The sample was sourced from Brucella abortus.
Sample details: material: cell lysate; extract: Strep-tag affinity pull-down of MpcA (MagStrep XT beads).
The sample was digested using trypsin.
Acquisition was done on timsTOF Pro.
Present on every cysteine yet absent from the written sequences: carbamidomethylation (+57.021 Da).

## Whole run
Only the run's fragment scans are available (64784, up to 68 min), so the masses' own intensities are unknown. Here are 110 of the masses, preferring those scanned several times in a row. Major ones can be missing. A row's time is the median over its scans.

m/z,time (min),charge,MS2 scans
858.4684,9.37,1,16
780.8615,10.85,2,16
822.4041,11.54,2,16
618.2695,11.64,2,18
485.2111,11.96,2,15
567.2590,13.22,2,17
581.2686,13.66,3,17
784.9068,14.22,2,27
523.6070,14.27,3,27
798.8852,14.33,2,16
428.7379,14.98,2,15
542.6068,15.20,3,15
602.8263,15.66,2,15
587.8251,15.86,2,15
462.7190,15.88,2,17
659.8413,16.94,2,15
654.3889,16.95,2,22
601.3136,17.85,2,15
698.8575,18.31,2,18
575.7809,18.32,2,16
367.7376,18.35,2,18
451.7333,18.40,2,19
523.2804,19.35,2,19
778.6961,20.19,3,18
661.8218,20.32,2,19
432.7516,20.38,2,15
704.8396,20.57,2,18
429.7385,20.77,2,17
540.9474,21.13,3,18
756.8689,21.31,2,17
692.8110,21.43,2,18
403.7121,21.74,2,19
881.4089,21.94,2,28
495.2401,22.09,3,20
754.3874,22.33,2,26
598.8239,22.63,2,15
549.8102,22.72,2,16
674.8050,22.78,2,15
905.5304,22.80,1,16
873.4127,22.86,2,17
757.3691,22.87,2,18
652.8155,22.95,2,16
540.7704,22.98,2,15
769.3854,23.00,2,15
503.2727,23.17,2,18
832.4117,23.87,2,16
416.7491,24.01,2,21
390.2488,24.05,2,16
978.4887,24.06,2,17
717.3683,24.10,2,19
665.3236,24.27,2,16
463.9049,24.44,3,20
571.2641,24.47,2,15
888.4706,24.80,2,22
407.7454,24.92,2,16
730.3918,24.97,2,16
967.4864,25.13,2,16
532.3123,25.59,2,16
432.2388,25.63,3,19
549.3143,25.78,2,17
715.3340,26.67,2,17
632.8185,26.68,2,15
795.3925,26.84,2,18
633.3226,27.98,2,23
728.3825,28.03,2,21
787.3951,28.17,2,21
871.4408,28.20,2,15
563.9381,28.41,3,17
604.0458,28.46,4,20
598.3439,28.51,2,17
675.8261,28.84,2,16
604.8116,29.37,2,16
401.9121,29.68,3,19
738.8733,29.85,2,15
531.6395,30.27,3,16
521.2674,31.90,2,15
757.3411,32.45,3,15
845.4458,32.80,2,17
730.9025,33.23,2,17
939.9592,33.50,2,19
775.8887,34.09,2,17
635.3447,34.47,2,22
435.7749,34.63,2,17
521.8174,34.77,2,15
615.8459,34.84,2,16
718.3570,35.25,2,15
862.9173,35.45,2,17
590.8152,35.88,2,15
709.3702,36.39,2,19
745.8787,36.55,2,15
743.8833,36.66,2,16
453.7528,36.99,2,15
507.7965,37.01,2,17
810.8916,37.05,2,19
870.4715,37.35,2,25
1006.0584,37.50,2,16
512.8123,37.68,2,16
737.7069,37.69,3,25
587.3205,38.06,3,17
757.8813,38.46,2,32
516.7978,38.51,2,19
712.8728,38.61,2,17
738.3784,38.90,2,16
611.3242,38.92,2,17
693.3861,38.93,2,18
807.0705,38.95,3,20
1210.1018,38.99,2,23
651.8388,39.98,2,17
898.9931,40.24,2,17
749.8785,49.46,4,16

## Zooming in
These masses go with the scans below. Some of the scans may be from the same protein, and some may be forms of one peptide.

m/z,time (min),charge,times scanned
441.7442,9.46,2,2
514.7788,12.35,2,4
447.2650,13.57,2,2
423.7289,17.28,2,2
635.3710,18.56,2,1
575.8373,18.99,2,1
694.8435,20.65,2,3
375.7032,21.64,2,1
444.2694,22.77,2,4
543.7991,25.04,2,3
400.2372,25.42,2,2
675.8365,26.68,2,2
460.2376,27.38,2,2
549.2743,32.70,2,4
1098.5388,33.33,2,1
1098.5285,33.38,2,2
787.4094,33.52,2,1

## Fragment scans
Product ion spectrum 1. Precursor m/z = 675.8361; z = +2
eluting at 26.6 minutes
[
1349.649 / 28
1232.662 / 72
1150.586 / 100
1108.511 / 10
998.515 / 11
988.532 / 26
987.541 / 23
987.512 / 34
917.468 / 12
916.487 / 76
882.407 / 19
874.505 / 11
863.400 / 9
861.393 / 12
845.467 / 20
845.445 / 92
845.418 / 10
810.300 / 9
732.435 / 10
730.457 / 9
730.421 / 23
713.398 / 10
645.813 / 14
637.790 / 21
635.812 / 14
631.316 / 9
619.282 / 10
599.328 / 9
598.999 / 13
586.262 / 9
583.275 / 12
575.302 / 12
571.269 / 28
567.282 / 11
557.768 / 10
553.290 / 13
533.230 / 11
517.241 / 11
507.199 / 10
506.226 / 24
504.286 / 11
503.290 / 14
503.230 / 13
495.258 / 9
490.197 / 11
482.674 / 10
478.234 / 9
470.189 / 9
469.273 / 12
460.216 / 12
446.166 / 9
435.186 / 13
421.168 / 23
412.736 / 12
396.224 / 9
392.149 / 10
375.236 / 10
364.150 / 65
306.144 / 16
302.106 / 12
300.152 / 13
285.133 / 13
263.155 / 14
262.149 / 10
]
Interpretation: AEYAADLNQISR
P(correct): 99%
From: Potassium channel domain-containing protein (BruAb1_1368, Q57CD5)
Peak assignments: 262.149 [y2], 375.236 [y3], 503.290 [y4], 730.421 [y6], 845.445 [y7], 916.487 [y8], 987.512 [y9], 1150.586 [y10], 364.150 [b3], 435.186 [b4], 506.226 [b5], 599.328 [y5-H2O], 713.398 [y6-NH3], 567.282 [y10-NH3++], 631.316 [y11-H2O++], 300.152 [int. ADL], 306.144 [int. YAA], 469.273 [int. LNQI]

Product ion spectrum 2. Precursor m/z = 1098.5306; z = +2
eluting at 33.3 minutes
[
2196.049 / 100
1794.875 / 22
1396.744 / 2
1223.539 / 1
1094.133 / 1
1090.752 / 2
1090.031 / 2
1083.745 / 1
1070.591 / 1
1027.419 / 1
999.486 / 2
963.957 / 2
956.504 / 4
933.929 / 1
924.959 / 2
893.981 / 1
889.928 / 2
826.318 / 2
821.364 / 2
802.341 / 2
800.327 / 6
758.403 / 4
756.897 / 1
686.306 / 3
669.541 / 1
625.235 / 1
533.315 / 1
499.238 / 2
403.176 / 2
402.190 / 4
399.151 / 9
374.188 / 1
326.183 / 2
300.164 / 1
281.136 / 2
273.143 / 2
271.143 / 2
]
Interpretation: AQAMPGEDPETLPTPQSVAEK
P(correct): 90%
From: Oxidoreductase, short-chain dehydrogenase/reductase family (BruAb1_0467, Q57ES2)
Peak assignments: 758.403 [y7], 956.504 [y9], 1396.744 [y13], 1794.875 [y17], 271.143 [b3], 499.238 [b5], 800.327 [b8], 1223.539 [b12-NH3], 1090.031 [precursor-NH3++], 2196.049 [precursor], 399.151 [int. PGED]

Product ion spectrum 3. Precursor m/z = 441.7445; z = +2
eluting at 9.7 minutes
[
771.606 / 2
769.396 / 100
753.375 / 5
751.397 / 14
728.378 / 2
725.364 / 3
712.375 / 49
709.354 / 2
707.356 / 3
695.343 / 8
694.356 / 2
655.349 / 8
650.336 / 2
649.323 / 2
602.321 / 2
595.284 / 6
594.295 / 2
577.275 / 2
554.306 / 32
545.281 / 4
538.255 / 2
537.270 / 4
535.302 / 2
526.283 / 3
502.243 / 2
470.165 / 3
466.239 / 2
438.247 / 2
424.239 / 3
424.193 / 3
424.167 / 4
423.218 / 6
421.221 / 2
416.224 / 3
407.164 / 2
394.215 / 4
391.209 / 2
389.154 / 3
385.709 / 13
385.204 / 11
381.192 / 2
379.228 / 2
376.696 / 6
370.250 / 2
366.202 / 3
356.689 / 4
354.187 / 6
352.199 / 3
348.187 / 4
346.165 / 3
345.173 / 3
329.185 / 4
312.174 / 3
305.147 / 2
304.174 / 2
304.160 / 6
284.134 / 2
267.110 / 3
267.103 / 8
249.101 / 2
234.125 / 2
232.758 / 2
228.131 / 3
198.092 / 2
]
Interpretation: LGGTIHER
P(correct): 99%
From: Oxidoreductase, short-chain dehydrogenase/reductase family (BruAb1_0467, Q57ES2)
Peak assignments: 304.160 [y2], 554.306 [y4], 655.349 [y5], 712.375 [y6], 356.689 [y6++], 769.396 [y7], 385.204 [y7++], 228.131 [b3], 329.185 [b4], 423.218 [y3-H2O], 424.193 [y3-NH3], 537.270 [y4-NH3], 694.356 [y6-H2O], 695.343 [y6-NH3], 751.397 [y7-H2O], 267.110 [int. HE], 352.199 [int. TIH]

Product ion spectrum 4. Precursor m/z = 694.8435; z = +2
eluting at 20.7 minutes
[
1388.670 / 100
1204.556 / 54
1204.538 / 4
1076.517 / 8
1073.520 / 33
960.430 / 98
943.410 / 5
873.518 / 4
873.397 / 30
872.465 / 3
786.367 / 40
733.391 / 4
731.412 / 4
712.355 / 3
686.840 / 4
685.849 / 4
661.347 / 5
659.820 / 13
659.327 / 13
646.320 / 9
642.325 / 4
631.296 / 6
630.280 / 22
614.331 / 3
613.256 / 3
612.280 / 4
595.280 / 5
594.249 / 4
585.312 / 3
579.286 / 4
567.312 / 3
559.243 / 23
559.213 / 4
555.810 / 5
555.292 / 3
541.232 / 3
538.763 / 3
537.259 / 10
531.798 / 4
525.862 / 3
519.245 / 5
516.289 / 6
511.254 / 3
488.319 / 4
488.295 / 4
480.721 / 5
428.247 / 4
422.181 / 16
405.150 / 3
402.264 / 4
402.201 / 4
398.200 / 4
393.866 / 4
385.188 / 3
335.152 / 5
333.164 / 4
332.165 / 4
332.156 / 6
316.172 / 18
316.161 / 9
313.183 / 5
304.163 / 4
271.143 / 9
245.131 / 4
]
Interpretation: AIMLSSGVAHSCR
P(correct): 99%
From: Oxidoreductase, short-chain dehydrogenase/reductase family (BruAb1_0467, Q57ES2)
Peak assignments: 335.152 [y2], 422.181 [y3], 559.243 [y4], 630.280 [y5], 786.367 [y7], 873.397 [y8], 960.430 [y9], 480.721 [y9++], 1073.520 [y10], 537.259 [y10++], 1204.556 [y11], 659.327 [y12++], 316.172 [b3], 516.289 [b5], 405.150 [y3-NH3], 541.232 [y4-H2O], 613.256 [y5-NH3], 943.410 [y9-NH3], 585.312 [b6-H2O], 642.325 [b7-H2O], 488.295 [a5], 685.849 [precursor-H2O++], 245.131 [int. IM], 332.165 [int. MLS]

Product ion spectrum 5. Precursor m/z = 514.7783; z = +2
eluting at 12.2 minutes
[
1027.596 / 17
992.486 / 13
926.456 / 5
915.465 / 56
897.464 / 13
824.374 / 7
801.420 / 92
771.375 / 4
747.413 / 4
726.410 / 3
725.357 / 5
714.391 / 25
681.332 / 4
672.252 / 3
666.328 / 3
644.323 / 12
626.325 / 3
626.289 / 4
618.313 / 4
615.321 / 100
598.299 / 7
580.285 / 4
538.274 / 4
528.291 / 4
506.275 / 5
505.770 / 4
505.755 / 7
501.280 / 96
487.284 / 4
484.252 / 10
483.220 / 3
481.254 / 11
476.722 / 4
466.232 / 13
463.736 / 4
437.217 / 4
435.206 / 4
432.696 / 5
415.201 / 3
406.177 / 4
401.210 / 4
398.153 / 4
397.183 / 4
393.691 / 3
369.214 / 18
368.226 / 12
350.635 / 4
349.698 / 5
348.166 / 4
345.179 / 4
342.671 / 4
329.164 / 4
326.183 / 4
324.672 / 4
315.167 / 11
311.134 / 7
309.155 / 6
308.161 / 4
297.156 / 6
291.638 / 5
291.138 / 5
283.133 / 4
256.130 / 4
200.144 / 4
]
Interpretation: INSVNPGATR
P(correct): 99%
From: Oxidoreductase, short-chain dehydrogenase/reductase family (BruAb1_0467, Q57ES2)
Peak assignments: 501.280 [y5], 615.321 [y6], 308.161 [y6++], 714.391 [y7], 801.420 [y8], 401.210 [y8++], 915.465 [y9], 315.167 [b3], 484.252 [y5-NH3], 598.299 [y6-NH3], 897.464 [y9-H2O], 297.156 [b3-H2O], 505.770 [precursor-H2O++], 506.275 [precursor-H2O++ M+1]

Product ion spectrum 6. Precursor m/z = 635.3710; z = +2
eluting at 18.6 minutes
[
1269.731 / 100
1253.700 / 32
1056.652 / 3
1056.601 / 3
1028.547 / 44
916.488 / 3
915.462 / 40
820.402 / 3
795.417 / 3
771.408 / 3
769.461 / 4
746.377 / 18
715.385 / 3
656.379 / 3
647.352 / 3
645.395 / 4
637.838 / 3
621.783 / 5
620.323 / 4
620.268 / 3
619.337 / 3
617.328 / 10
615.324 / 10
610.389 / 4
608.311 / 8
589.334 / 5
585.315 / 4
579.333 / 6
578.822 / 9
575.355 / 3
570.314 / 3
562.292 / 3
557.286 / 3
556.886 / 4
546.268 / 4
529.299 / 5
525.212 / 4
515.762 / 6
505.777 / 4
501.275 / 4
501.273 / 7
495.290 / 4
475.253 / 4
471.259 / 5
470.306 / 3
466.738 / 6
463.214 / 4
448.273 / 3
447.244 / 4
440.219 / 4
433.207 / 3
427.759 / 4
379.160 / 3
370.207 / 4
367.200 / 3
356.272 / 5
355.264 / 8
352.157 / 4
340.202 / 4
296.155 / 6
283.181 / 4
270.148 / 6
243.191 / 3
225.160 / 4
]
Compared with scan 5, this peptide measures about 241.19 Da heavier. Shared peaks include that scan's y5, y6 and y9.
Interpretation: LKINSVNPGATR
P(correct): 90%
From: Oxidoreductase, short-chain dehydrogenase/reductase family (BruAb1_0467, Q57ES2)
Peak assignments: 501.275 [y5], 615.324 [y6], 915.462 [y9], 1028.547 [y10], 578.822 [y11++], 355.264 [b3], 769.461 [b7], 505.777 [y10-H2O++], 570.314 [y11-NH3++], 225.160 [b2-NH3], 1269.731 [precursor]

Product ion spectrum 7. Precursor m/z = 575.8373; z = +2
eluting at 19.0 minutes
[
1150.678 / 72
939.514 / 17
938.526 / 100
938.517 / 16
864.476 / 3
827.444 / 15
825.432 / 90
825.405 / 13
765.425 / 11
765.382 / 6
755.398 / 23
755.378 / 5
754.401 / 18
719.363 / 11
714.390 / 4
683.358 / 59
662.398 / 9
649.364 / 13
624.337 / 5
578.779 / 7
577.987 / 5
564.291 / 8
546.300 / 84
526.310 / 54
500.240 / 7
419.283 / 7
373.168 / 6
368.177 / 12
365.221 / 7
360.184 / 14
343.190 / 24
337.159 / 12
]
Interpretation: VLIIHSQANR
P(correct): 55%
Not ruled out: something unlisted - 45%
From: Copper-containing nitrite reductase (BruAb2_0919, Q576X9), if the peptide is right
Peak assignments: 825.432 [y7], 938.517 [y8], 526.310 [y9++], 939.514 [y8 M+1]

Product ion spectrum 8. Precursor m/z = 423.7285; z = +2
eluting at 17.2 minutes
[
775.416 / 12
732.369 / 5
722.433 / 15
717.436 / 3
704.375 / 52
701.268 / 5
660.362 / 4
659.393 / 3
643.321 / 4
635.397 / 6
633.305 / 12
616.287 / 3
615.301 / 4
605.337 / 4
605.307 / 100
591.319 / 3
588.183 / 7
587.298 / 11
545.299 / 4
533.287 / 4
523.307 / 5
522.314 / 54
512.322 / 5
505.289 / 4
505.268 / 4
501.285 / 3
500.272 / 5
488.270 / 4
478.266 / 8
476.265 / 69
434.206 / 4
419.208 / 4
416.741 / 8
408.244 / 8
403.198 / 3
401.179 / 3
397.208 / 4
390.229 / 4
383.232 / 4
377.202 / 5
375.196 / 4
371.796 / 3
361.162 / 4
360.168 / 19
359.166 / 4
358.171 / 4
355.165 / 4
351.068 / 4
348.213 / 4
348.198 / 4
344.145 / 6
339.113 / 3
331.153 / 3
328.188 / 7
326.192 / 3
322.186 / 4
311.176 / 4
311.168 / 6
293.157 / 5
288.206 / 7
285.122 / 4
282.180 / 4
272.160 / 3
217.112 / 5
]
Interpretation: AAVEVMAR
P(correct): 99%
From: Oxidoreductase, short-chain dehydrogenase/reductase family (BruAb1_0467, Q57ES2)
Peak assignments: 377.202 [y3], 476.265 [y4], 605.307 [y5], 704.375 [y6], 775.416 [y7], 360.168 [y3-NH3], 587.298 [y5-H2O], 328.188 [int. VEV]

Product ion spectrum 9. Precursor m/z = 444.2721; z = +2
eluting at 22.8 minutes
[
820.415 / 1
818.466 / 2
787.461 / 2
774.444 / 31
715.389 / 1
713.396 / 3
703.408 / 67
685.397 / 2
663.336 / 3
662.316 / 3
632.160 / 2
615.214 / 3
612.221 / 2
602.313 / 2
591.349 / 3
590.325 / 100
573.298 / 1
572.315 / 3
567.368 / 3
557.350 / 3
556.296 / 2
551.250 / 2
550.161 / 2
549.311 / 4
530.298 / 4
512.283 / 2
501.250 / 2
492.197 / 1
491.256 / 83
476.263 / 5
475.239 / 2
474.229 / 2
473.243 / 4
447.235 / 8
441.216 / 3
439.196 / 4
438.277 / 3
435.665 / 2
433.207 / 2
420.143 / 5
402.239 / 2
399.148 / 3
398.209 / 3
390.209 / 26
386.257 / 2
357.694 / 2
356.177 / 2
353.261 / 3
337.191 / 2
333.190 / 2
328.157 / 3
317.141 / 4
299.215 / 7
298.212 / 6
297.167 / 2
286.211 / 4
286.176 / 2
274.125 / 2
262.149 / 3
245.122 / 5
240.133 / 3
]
Interpretation: LALVTGASR
P(correct): 99%
From: Oxidoreductase, short-chain dehydrogenase/reductase family (BruAb1_0467, Q57ES2)
Peak assignments: 262.149 [y2], 333.190 [y3], 390.209 [y4], 491.256 [y5], 590.325 [y6], 703.408 [y7], 774.444 [y8], 298.212 [b3], 245.122 [y2-NH3], 473.243 [y5-H2O], 474.229 [y5-NH3], 572.315 [y6-H2O], 573.298 [y6-NH3], 685.397 [y7-H2O]

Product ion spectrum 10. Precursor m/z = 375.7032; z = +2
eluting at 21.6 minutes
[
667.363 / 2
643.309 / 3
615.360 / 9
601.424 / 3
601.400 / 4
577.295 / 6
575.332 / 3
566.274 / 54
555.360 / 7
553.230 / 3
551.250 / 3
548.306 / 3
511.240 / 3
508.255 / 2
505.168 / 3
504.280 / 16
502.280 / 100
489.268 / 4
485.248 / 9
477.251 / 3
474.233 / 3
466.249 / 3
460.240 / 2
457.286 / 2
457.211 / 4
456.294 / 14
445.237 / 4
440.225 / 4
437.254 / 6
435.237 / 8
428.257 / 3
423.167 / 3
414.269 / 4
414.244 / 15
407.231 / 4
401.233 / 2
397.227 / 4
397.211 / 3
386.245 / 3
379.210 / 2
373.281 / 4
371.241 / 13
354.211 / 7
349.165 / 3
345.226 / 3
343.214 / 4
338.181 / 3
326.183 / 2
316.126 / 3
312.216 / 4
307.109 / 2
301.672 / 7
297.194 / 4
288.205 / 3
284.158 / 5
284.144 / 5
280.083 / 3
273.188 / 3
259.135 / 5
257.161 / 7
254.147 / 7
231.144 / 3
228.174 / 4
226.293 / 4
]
Interpretation: no confident match

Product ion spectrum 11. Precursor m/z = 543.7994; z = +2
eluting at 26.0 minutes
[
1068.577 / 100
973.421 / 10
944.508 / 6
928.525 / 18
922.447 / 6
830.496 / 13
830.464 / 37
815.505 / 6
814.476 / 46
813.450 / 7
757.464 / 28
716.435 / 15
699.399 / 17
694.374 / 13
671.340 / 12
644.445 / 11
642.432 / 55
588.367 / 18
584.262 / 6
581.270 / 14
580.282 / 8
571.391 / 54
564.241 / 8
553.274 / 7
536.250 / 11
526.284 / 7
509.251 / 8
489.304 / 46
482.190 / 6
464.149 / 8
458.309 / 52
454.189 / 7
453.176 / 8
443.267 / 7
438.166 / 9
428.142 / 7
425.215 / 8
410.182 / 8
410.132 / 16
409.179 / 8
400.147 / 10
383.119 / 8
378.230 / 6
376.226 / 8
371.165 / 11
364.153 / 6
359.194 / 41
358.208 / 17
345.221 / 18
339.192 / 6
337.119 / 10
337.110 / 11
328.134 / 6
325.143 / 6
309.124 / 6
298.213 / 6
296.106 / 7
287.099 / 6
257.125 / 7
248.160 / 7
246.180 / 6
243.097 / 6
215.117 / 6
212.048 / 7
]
Interpretation: no confident match

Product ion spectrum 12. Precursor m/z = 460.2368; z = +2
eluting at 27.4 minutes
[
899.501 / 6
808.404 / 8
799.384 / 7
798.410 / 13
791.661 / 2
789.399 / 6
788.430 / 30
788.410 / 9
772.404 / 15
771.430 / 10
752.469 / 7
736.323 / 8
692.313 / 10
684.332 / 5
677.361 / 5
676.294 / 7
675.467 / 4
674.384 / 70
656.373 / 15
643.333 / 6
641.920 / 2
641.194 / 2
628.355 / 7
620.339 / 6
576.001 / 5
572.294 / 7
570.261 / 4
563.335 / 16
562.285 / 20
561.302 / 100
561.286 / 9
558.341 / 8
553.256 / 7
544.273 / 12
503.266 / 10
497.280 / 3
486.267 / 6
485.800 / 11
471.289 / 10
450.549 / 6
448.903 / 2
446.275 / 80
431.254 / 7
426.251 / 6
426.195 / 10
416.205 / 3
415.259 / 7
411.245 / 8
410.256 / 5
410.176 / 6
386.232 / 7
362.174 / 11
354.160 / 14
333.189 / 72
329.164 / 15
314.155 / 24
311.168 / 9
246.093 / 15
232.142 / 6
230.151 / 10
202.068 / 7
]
Interpretation: MNIDLTGR
P(correct): 99%
From: Oxidoreductase, short-chain dehydrogenase/reductase family (BruAb1_0467, Q57ES2)
Peak assignments: 232.142 [y2], 333.189 [y3], 446.275 [y4], 561.302 [y5], 674.384 [y6], 788.430 [y7], 246.093 [b2], 544.273 [y5-NH3], 656.373 [y6-H2O], 570.261 [b5-NH3]

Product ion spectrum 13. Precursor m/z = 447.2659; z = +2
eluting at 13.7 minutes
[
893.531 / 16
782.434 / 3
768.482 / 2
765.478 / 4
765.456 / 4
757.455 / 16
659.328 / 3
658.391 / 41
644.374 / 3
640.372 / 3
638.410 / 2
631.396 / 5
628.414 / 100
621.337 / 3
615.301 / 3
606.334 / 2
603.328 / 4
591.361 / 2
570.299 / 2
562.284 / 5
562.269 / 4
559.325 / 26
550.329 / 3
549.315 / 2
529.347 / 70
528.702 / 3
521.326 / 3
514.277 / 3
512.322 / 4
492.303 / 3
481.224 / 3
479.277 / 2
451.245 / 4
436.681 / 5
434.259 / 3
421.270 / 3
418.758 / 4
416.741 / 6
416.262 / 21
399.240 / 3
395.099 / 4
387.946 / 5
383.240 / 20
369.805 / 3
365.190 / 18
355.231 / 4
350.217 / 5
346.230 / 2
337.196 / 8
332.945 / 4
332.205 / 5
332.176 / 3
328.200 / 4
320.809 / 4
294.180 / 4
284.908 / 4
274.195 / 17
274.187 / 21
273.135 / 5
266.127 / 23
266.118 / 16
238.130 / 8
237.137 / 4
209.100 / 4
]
Interpretation: GAHVIAVAR
P(correct): 90%
From: Oxidoreductase, short-chain dehydrogenase/reductase family (BruAb1_0467, Q57ES2)
Peak assignments: 416.262 [y4], 529.347 [y5], 628.414 [y6], 765.478 [y7], 383.240 [y7++], 418.758 [y8++], 266.127 [b3], 365.190 [b4], 549.315 [b6], 328.200 [y3-NH3], 399.240 [y4-NH3], 512.322 [y5-NH3], 238.130 [a3], 337.196 [a4], 893.531 [precursor], 237.137 [int. HV], 350.217 [int. HVI]

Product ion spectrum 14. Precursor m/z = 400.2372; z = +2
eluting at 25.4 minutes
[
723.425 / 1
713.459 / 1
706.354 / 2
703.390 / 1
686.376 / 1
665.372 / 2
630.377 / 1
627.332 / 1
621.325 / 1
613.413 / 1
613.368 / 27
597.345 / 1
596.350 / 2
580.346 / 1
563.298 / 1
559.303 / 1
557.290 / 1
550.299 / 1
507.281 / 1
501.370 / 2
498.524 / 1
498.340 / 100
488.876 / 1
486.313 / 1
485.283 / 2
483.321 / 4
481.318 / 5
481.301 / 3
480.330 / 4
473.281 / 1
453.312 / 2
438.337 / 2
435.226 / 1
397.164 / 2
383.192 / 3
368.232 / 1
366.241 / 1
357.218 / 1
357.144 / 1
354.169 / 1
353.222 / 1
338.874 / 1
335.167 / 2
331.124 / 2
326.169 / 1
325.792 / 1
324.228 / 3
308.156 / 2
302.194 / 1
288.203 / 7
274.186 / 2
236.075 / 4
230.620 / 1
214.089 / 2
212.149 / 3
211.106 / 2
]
Interpretation: SVDPLLR
P(correct): 95%
From: Oxidoreductase, short-chain dehydrogenase/reductase family (BruAb1_0467, Q57ES2)
Peak assignments: 288.203 [y2], 498.340 [y4], 613.368 [y5], 480.330 [y4-H2O], 481.318 [y4-NH3], 596.350 [y5-NH3], 324.228 [int. PLL], 326.169 [int. DPL]

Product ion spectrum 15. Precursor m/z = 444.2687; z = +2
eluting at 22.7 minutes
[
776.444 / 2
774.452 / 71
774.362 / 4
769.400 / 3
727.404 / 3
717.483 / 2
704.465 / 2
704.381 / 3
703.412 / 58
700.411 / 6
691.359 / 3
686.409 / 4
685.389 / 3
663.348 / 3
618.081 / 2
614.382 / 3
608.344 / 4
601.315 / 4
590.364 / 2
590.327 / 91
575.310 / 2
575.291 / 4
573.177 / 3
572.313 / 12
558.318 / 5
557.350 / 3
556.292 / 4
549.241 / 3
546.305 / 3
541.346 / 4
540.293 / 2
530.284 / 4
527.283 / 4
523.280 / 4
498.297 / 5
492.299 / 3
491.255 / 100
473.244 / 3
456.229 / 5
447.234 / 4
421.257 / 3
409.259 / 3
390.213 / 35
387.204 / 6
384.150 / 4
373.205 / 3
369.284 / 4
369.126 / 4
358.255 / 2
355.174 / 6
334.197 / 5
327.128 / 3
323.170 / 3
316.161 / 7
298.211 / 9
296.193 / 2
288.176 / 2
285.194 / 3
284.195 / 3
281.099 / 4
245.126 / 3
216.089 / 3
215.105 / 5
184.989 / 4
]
The same precursor as scan 9 and at about the same time. Recurring here: that scan's b3, y4, y5, y6, y7 and y8.
Interpretation: LALVTGASR
P(correct): 99%
From: Oxidoreductase, short-chain dehydrogenase/reductase family (BruAb1_0467, Q57ES2)
Peak assignments: 390.213 [y4], 491.255 [y5], 590.327 [y6], 703.412 [y7], 774.452 [y8], 298.211 [b3], 245.126 [y2-NH3], 316.161 [y3-NH3], 473.244 [y5-H2O], 572.313 [y6-H2O], 685.389 [y7-H2O]

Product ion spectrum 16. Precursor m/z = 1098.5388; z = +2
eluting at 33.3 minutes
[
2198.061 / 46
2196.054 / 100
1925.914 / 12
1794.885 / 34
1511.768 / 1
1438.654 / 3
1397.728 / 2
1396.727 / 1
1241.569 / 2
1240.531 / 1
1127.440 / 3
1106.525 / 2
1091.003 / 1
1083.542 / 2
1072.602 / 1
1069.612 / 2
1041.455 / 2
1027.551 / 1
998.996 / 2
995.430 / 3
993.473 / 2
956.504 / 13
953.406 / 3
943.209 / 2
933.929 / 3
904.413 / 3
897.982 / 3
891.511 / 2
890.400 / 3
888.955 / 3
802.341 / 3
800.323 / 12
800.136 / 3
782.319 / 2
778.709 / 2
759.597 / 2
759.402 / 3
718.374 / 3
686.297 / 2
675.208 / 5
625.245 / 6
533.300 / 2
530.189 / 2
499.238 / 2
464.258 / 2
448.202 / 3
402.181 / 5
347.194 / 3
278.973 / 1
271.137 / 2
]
The same precursor as scan 2 and at about the same time. Recurring here: scan 2's b3, b5, b8, y9, y13 and y17.
Interpretation: AQAMPGEDPETLPTPQSVAEK
P(correct): 90%
From: Oxidoreductase, short-chain dehydrogenase/reductase family (BruAb1_0467, Q57ES2)
Peak assignments: 347.194 [y3], 533.300 [y5], 956.504 [y9], 1396.727 [y13], 1511.768 [y14], 1794.885 [y17], 1925.914 [y18], 998.996 [y19++], 271.137 [b3], 402.181 [b4], 499.238 [b5], 800.323 [b8], 1240.531 [b12], 1438.654 [b14], 782.319 [b8-H2O], 2196.054 [precursor], 625.245 [int. PGEDPE], 1397.728 [y13 M+1]

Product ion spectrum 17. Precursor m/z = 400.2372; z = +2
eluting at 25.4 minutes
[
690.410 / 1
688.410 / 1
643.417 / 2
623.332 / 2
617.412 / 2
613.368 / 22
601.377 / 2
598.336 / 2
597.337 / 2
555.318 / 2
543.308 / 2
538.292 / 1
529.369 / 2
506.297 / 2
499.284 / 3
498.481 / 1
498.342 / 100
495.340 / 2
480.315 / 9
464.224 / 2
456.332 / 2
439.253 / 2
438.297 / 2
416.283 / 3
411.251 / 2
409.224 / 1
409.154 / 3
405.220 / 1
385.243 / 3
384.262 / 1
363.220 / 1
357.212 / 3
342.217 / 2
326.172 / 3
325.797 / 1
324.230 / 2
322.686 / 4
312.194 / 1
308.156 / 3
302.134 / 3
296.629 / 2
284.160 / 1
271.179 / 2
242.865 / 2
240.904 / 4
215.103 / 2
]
Interpretation: SVDPLLR
P(correct): 65%
Not ruled out: something unlisted - 35%
From: Oxidoreductase, short-chain dehydrogenase/reductase family (BruAb1_0467, Q57ES2), if the peptide is right
Peak assignments: 498.342 [y4], 613.368 [y5], 302.134 [b3], 271.179 [y2-NH3], 384.262 [y3-NH3], 215.103 [int. VD], 324.230 [int. PLL], 326.172 [int. DPL], 439.253 [int. DPLL]

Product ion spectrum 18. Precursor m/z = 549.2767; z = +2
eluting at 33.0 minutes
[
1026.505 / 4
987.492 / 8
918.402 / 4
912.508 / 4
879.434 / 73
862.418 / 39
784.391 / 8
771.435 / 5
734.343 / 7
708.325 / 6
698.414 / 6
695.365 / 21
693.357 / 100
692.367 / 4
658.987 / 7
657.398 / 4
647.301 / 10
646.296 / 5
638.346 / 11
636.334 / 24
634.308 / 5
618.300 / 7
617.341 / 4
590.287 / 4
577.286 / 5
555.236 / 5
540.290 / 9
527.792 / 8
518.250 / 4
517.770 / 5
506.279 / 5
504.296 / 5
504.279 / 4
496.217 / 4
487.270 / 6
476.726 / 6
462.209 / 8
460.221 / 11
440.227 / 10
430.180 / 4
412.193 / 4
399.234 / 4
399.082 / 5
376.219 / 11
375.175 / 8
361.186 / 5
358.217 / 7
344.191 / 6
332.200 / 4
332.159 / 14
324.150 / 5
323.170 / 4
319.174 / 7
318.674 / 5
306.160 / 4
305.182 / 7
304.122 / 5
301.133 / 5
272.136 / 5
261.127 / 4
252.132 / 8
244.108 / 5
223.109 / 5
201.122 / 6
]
Interpretation: AFWGPYAASK
P(correct): 99%
From: Oxidoreductase, short-chain dehydrogenase/reductase family (BruAb1_0467, Q57ES2)
Peak assignments: 305.182 [y3], 376.219 [y4], 636.334 [y6], 318.674 [y6++], 693.357 [y7], 879.434 [y8], 440.227 [y8++], 1026.505 [y9], 462.209 [b4], 862.418 [y8-NH3], 244.108 [int. WG], 332.159 [int. PYA]

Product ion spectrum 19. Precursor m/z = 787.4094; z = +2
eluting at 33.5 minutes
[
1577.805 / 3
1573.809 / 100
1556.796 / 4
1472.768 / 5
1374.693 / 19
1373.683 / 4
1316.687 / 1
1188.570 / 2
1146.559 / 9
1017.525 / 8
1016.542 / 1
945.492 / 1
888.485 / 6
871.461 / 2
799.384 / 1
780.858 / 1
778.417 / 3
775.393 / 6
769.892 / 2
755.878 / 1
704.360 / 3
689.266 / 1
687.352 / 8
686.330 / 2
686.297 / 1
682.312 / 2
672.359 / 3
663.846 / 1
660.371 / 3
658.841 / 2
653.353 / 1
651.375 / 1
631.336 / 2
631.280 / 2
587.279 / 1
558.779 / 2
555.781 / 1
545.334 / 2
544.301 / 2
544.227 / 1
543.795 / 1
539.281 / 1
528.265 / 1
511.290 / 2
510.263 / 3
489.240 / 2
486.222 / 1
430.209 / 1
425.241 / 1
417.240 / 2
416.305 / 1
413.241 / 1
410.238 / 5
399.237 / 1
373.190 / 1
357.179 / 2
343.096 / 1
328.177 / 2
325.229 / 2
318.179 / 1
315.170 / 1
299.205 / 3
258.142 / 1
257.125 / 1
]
Interpretation: TVGGLEELDDEIRK
P(correct): 99%
From: Oxidoreductase, short-chain dehydrogenase/reductase family (BruAb1_0467, Q57ES2)
Peak assignments: 416.305 [y3], 545.334 [y4], 660.371 [y5], 775.393 [y6], 888.485 [y7], 1017.525 [y8], 1146.559 [y9], 1316.687 [y11], 658.841 [y11++], 1373.683 [y12], 687.352 [y12++], 1472.768 [y13], 258.142 [b3], 315.170 [b4], 686.330 [b7], 871.461 [y7-NH3], 410.238 [b5-H2O], 539.281 [b6-H2O], 778.417 [precursor-H2O++], 1573.809 [precursor], 357.179 [int. GGLE], 399.237 [int. EIR]

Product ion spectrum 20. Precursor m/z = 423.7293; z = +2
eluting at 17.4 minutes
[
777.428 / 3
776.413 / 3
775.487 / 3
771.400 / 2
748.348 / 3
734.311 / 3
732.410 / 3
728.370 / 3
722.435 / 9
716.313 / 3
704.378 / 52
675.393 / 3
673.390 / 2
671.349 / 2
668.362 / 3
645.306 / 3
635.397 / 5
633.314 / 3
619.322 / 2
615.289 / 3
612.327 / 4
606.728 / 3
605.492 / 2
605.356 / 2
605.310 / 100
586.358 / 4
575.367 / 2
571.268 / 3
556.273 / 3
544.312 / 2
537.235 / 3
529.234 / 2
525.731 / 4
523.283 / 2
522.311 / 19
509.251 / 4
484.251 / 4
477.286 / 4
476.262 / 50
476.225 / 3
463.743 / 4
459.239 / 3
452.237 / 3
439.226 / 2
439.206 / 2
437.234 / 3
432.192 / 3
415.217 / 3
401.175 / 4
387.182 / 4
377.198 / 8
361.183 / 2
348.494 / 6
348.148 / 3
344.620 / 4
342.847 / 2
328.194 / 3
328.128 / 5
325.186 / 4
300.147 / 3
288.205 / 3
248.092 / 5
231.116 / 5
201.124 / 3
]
Same precursor as scan 8 and at about the same time. The peaks in common include that scan's y3, y4, y5 and y6.
Interpretation: AAVEVMAR
P(correct): 98%
From: Oxidoreductase, short-chain dehydrogenase/reductase family (BruAb1_0467, Q57ES2)
Peak assignments: 377.198 [y3], 476.262 [y4], 605.310 [y5], 704.378 [y6], 459.239 [y4-NH3], 415.217 [precursor-NH3++], 231.116 [int. VM]

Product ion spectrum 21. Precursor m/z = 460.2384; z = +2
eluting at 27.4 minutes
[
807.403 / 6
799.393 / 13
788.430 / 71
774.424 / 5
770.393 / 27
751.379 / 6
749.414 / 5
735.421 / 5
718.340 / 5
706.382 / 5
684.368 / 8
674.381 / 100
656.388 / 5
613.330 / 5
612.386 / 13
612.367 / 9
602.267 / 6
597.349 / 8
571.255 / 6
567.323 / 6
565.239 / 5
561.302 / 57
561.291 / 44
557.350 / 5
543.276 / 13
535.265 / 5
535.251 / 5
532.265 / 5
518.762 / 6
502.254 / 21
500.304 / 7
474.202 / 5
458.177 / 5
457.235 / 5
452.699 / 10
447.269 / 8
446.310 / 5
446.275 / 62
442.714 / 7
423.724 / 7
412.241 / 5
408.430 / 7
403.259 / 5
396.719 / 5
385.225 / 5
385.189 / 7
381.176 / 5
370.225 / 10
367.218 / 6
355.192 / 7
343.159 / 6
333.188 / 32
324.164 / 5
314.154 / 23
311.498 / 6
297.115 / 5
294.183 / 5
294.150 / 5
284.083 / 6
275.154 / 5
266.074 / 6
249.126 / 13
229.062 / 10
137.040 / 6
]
The same precursor as scan 12 and at about the same time. Shared peaks include that scan's y3, y4, y5, y6 and y7.
Interpretation: MNIDLTGR
P(correct): 99%
From: Oxidoreductase, short-chain dehydrogenase/reductase family (BruAb1_0467, Q57ES2)
Peak assignments: 333.188 [y3], 446.275 [y4], 561.302 [y5], 674.381 [y6], 788.430 [y7], 474.202 [b4], 229.062 [b2-NH3]

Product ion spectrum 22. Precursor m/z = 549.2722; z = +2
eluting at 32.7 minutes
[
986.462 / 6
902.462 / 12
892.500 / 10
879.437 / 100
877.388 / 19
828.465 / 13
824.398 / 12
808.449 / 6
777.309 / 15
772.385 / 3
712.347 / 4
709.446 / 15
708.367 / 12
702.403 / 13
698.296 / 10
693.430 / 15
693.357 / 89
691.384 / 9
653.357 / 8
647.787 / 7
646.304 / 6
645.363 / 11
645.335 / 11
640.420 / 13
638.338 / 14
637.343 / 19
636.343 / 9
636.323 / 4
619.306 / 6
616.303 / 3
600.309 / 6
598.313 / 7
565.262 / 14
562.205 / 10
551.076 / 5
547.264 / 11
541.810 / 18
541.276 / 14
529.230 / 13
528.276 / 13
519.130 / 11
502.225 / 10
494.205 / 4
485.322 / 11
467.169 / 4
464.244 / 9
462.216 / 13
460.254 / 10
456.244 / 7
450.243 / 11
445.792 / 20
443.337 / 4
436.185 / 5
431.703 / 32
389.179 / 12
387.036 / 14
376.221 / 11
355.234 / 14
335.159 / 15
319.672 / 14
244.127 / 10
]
The same precursor as scan 18 and at about the same time. Shared peaks include scan 18's b4, y4, y6, y7 and y8.
Interpretation: AFWGPYAASK
P(correct): 90%
From: Oxidoreductase, short-chain dehydrogenase/reductase family (BruAb1_0467, Q57ES2)
Peak assignments: 376.221 [y4], 636.343 [y6], 693.357 [y7], 879.437 [y8], 462.216 [b4], 619.306 [y6-NH3], 431.703 [y8-NH3++]

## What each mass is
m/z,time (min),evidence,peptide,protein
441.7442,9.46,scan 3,LGGTIHER,"Oxidoreductase, short-chain dehydrogenase/reductase family (Q57ES2)"
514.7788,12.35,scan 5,INSVNPGATR,"Oxidoreductase, short-chain dehydrogenase/reductase family (Q57ES2)"
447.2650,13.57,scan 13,GAHVIAVAR,"Oxidoreductase, short-chain dehydrogenase/reductase family (Q57ES2)"
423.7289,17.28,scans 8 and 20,AAVEVMAR,"Oxidoreductase, short-chain dehydrogenase/reductase family (Q57ES2)"
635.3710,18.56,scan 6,LKINSVNPGATR,"Oxidoreductase, short-chain dehydrogenase/reductase family (Q57ES2)"
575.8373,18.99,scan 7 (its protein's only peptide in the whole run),VLIIHSQANR (uncertain),"Copper-containing nitrite reductase (Q576X9), if the peptide is right (rests on one peptide)"
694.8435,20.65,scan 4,AIMLSSGVAHSCR,"Oxidoreductase, short-chain dehydrogenase/reductase family (Q57ES2)"
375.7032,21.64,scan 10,unknown,-
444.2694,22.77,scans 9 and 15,LALVTGASR,"Oxidoreductase, short-chain dehydrogenase/reductase family (Q57ES2)"
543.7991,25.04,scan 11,unknown,-
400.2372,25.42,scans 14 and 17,SVDPLLR,"Oxidoreductase, short-chain dehydrogenase/reductase family (Q57ES2)"
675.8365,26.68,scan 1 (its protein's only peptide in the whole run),AEYAADLNQISR,Potassium channel domain-containing protein (Q57CD5) (rests on one peptide)
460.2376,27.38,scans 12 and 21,MNIDLTGR,"Oxidoreductase, short-chain dehydrogenase/reductase family (Q57ES2)"
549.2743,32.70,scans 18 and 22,AFWGPYAASK,"Oxidoreductase, short-chain dehydrogenase/reductase family (Q57ES2)"
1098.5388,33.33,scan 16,AQAMPGEDPETLPTPQSVAEK,"Oxidoreductase, short-chain dehydrogenase/reductase family (Q57ES2)"
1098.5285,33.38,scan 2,AQAMPGEDPETLPTPQSVAEK,"Oxidoreductase, short-chain dehydrogenase/reductase family (Q57ES2)"
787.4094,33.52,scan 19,TVGGLEELDDEIRK,"Oxidoreductase, short-chain dehydrogenase/reductase family (Q57ES2)"

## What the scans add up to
- Scans 2, 3, 4, 5, 6, 8, 9, 12, 13, 14, 15, 16, 18, 19, 20, 21 and 22: 12 peptides of Oxidoreductase, short-chain dehydrogenase/reductase family (BruAb1_0467, Q57ES2). These scans cover residues 1-17, 31-53, 74-81, 126-132, 139-169, 180-191 and 196-216 of its 246 residues. Scan 17 may belong here too.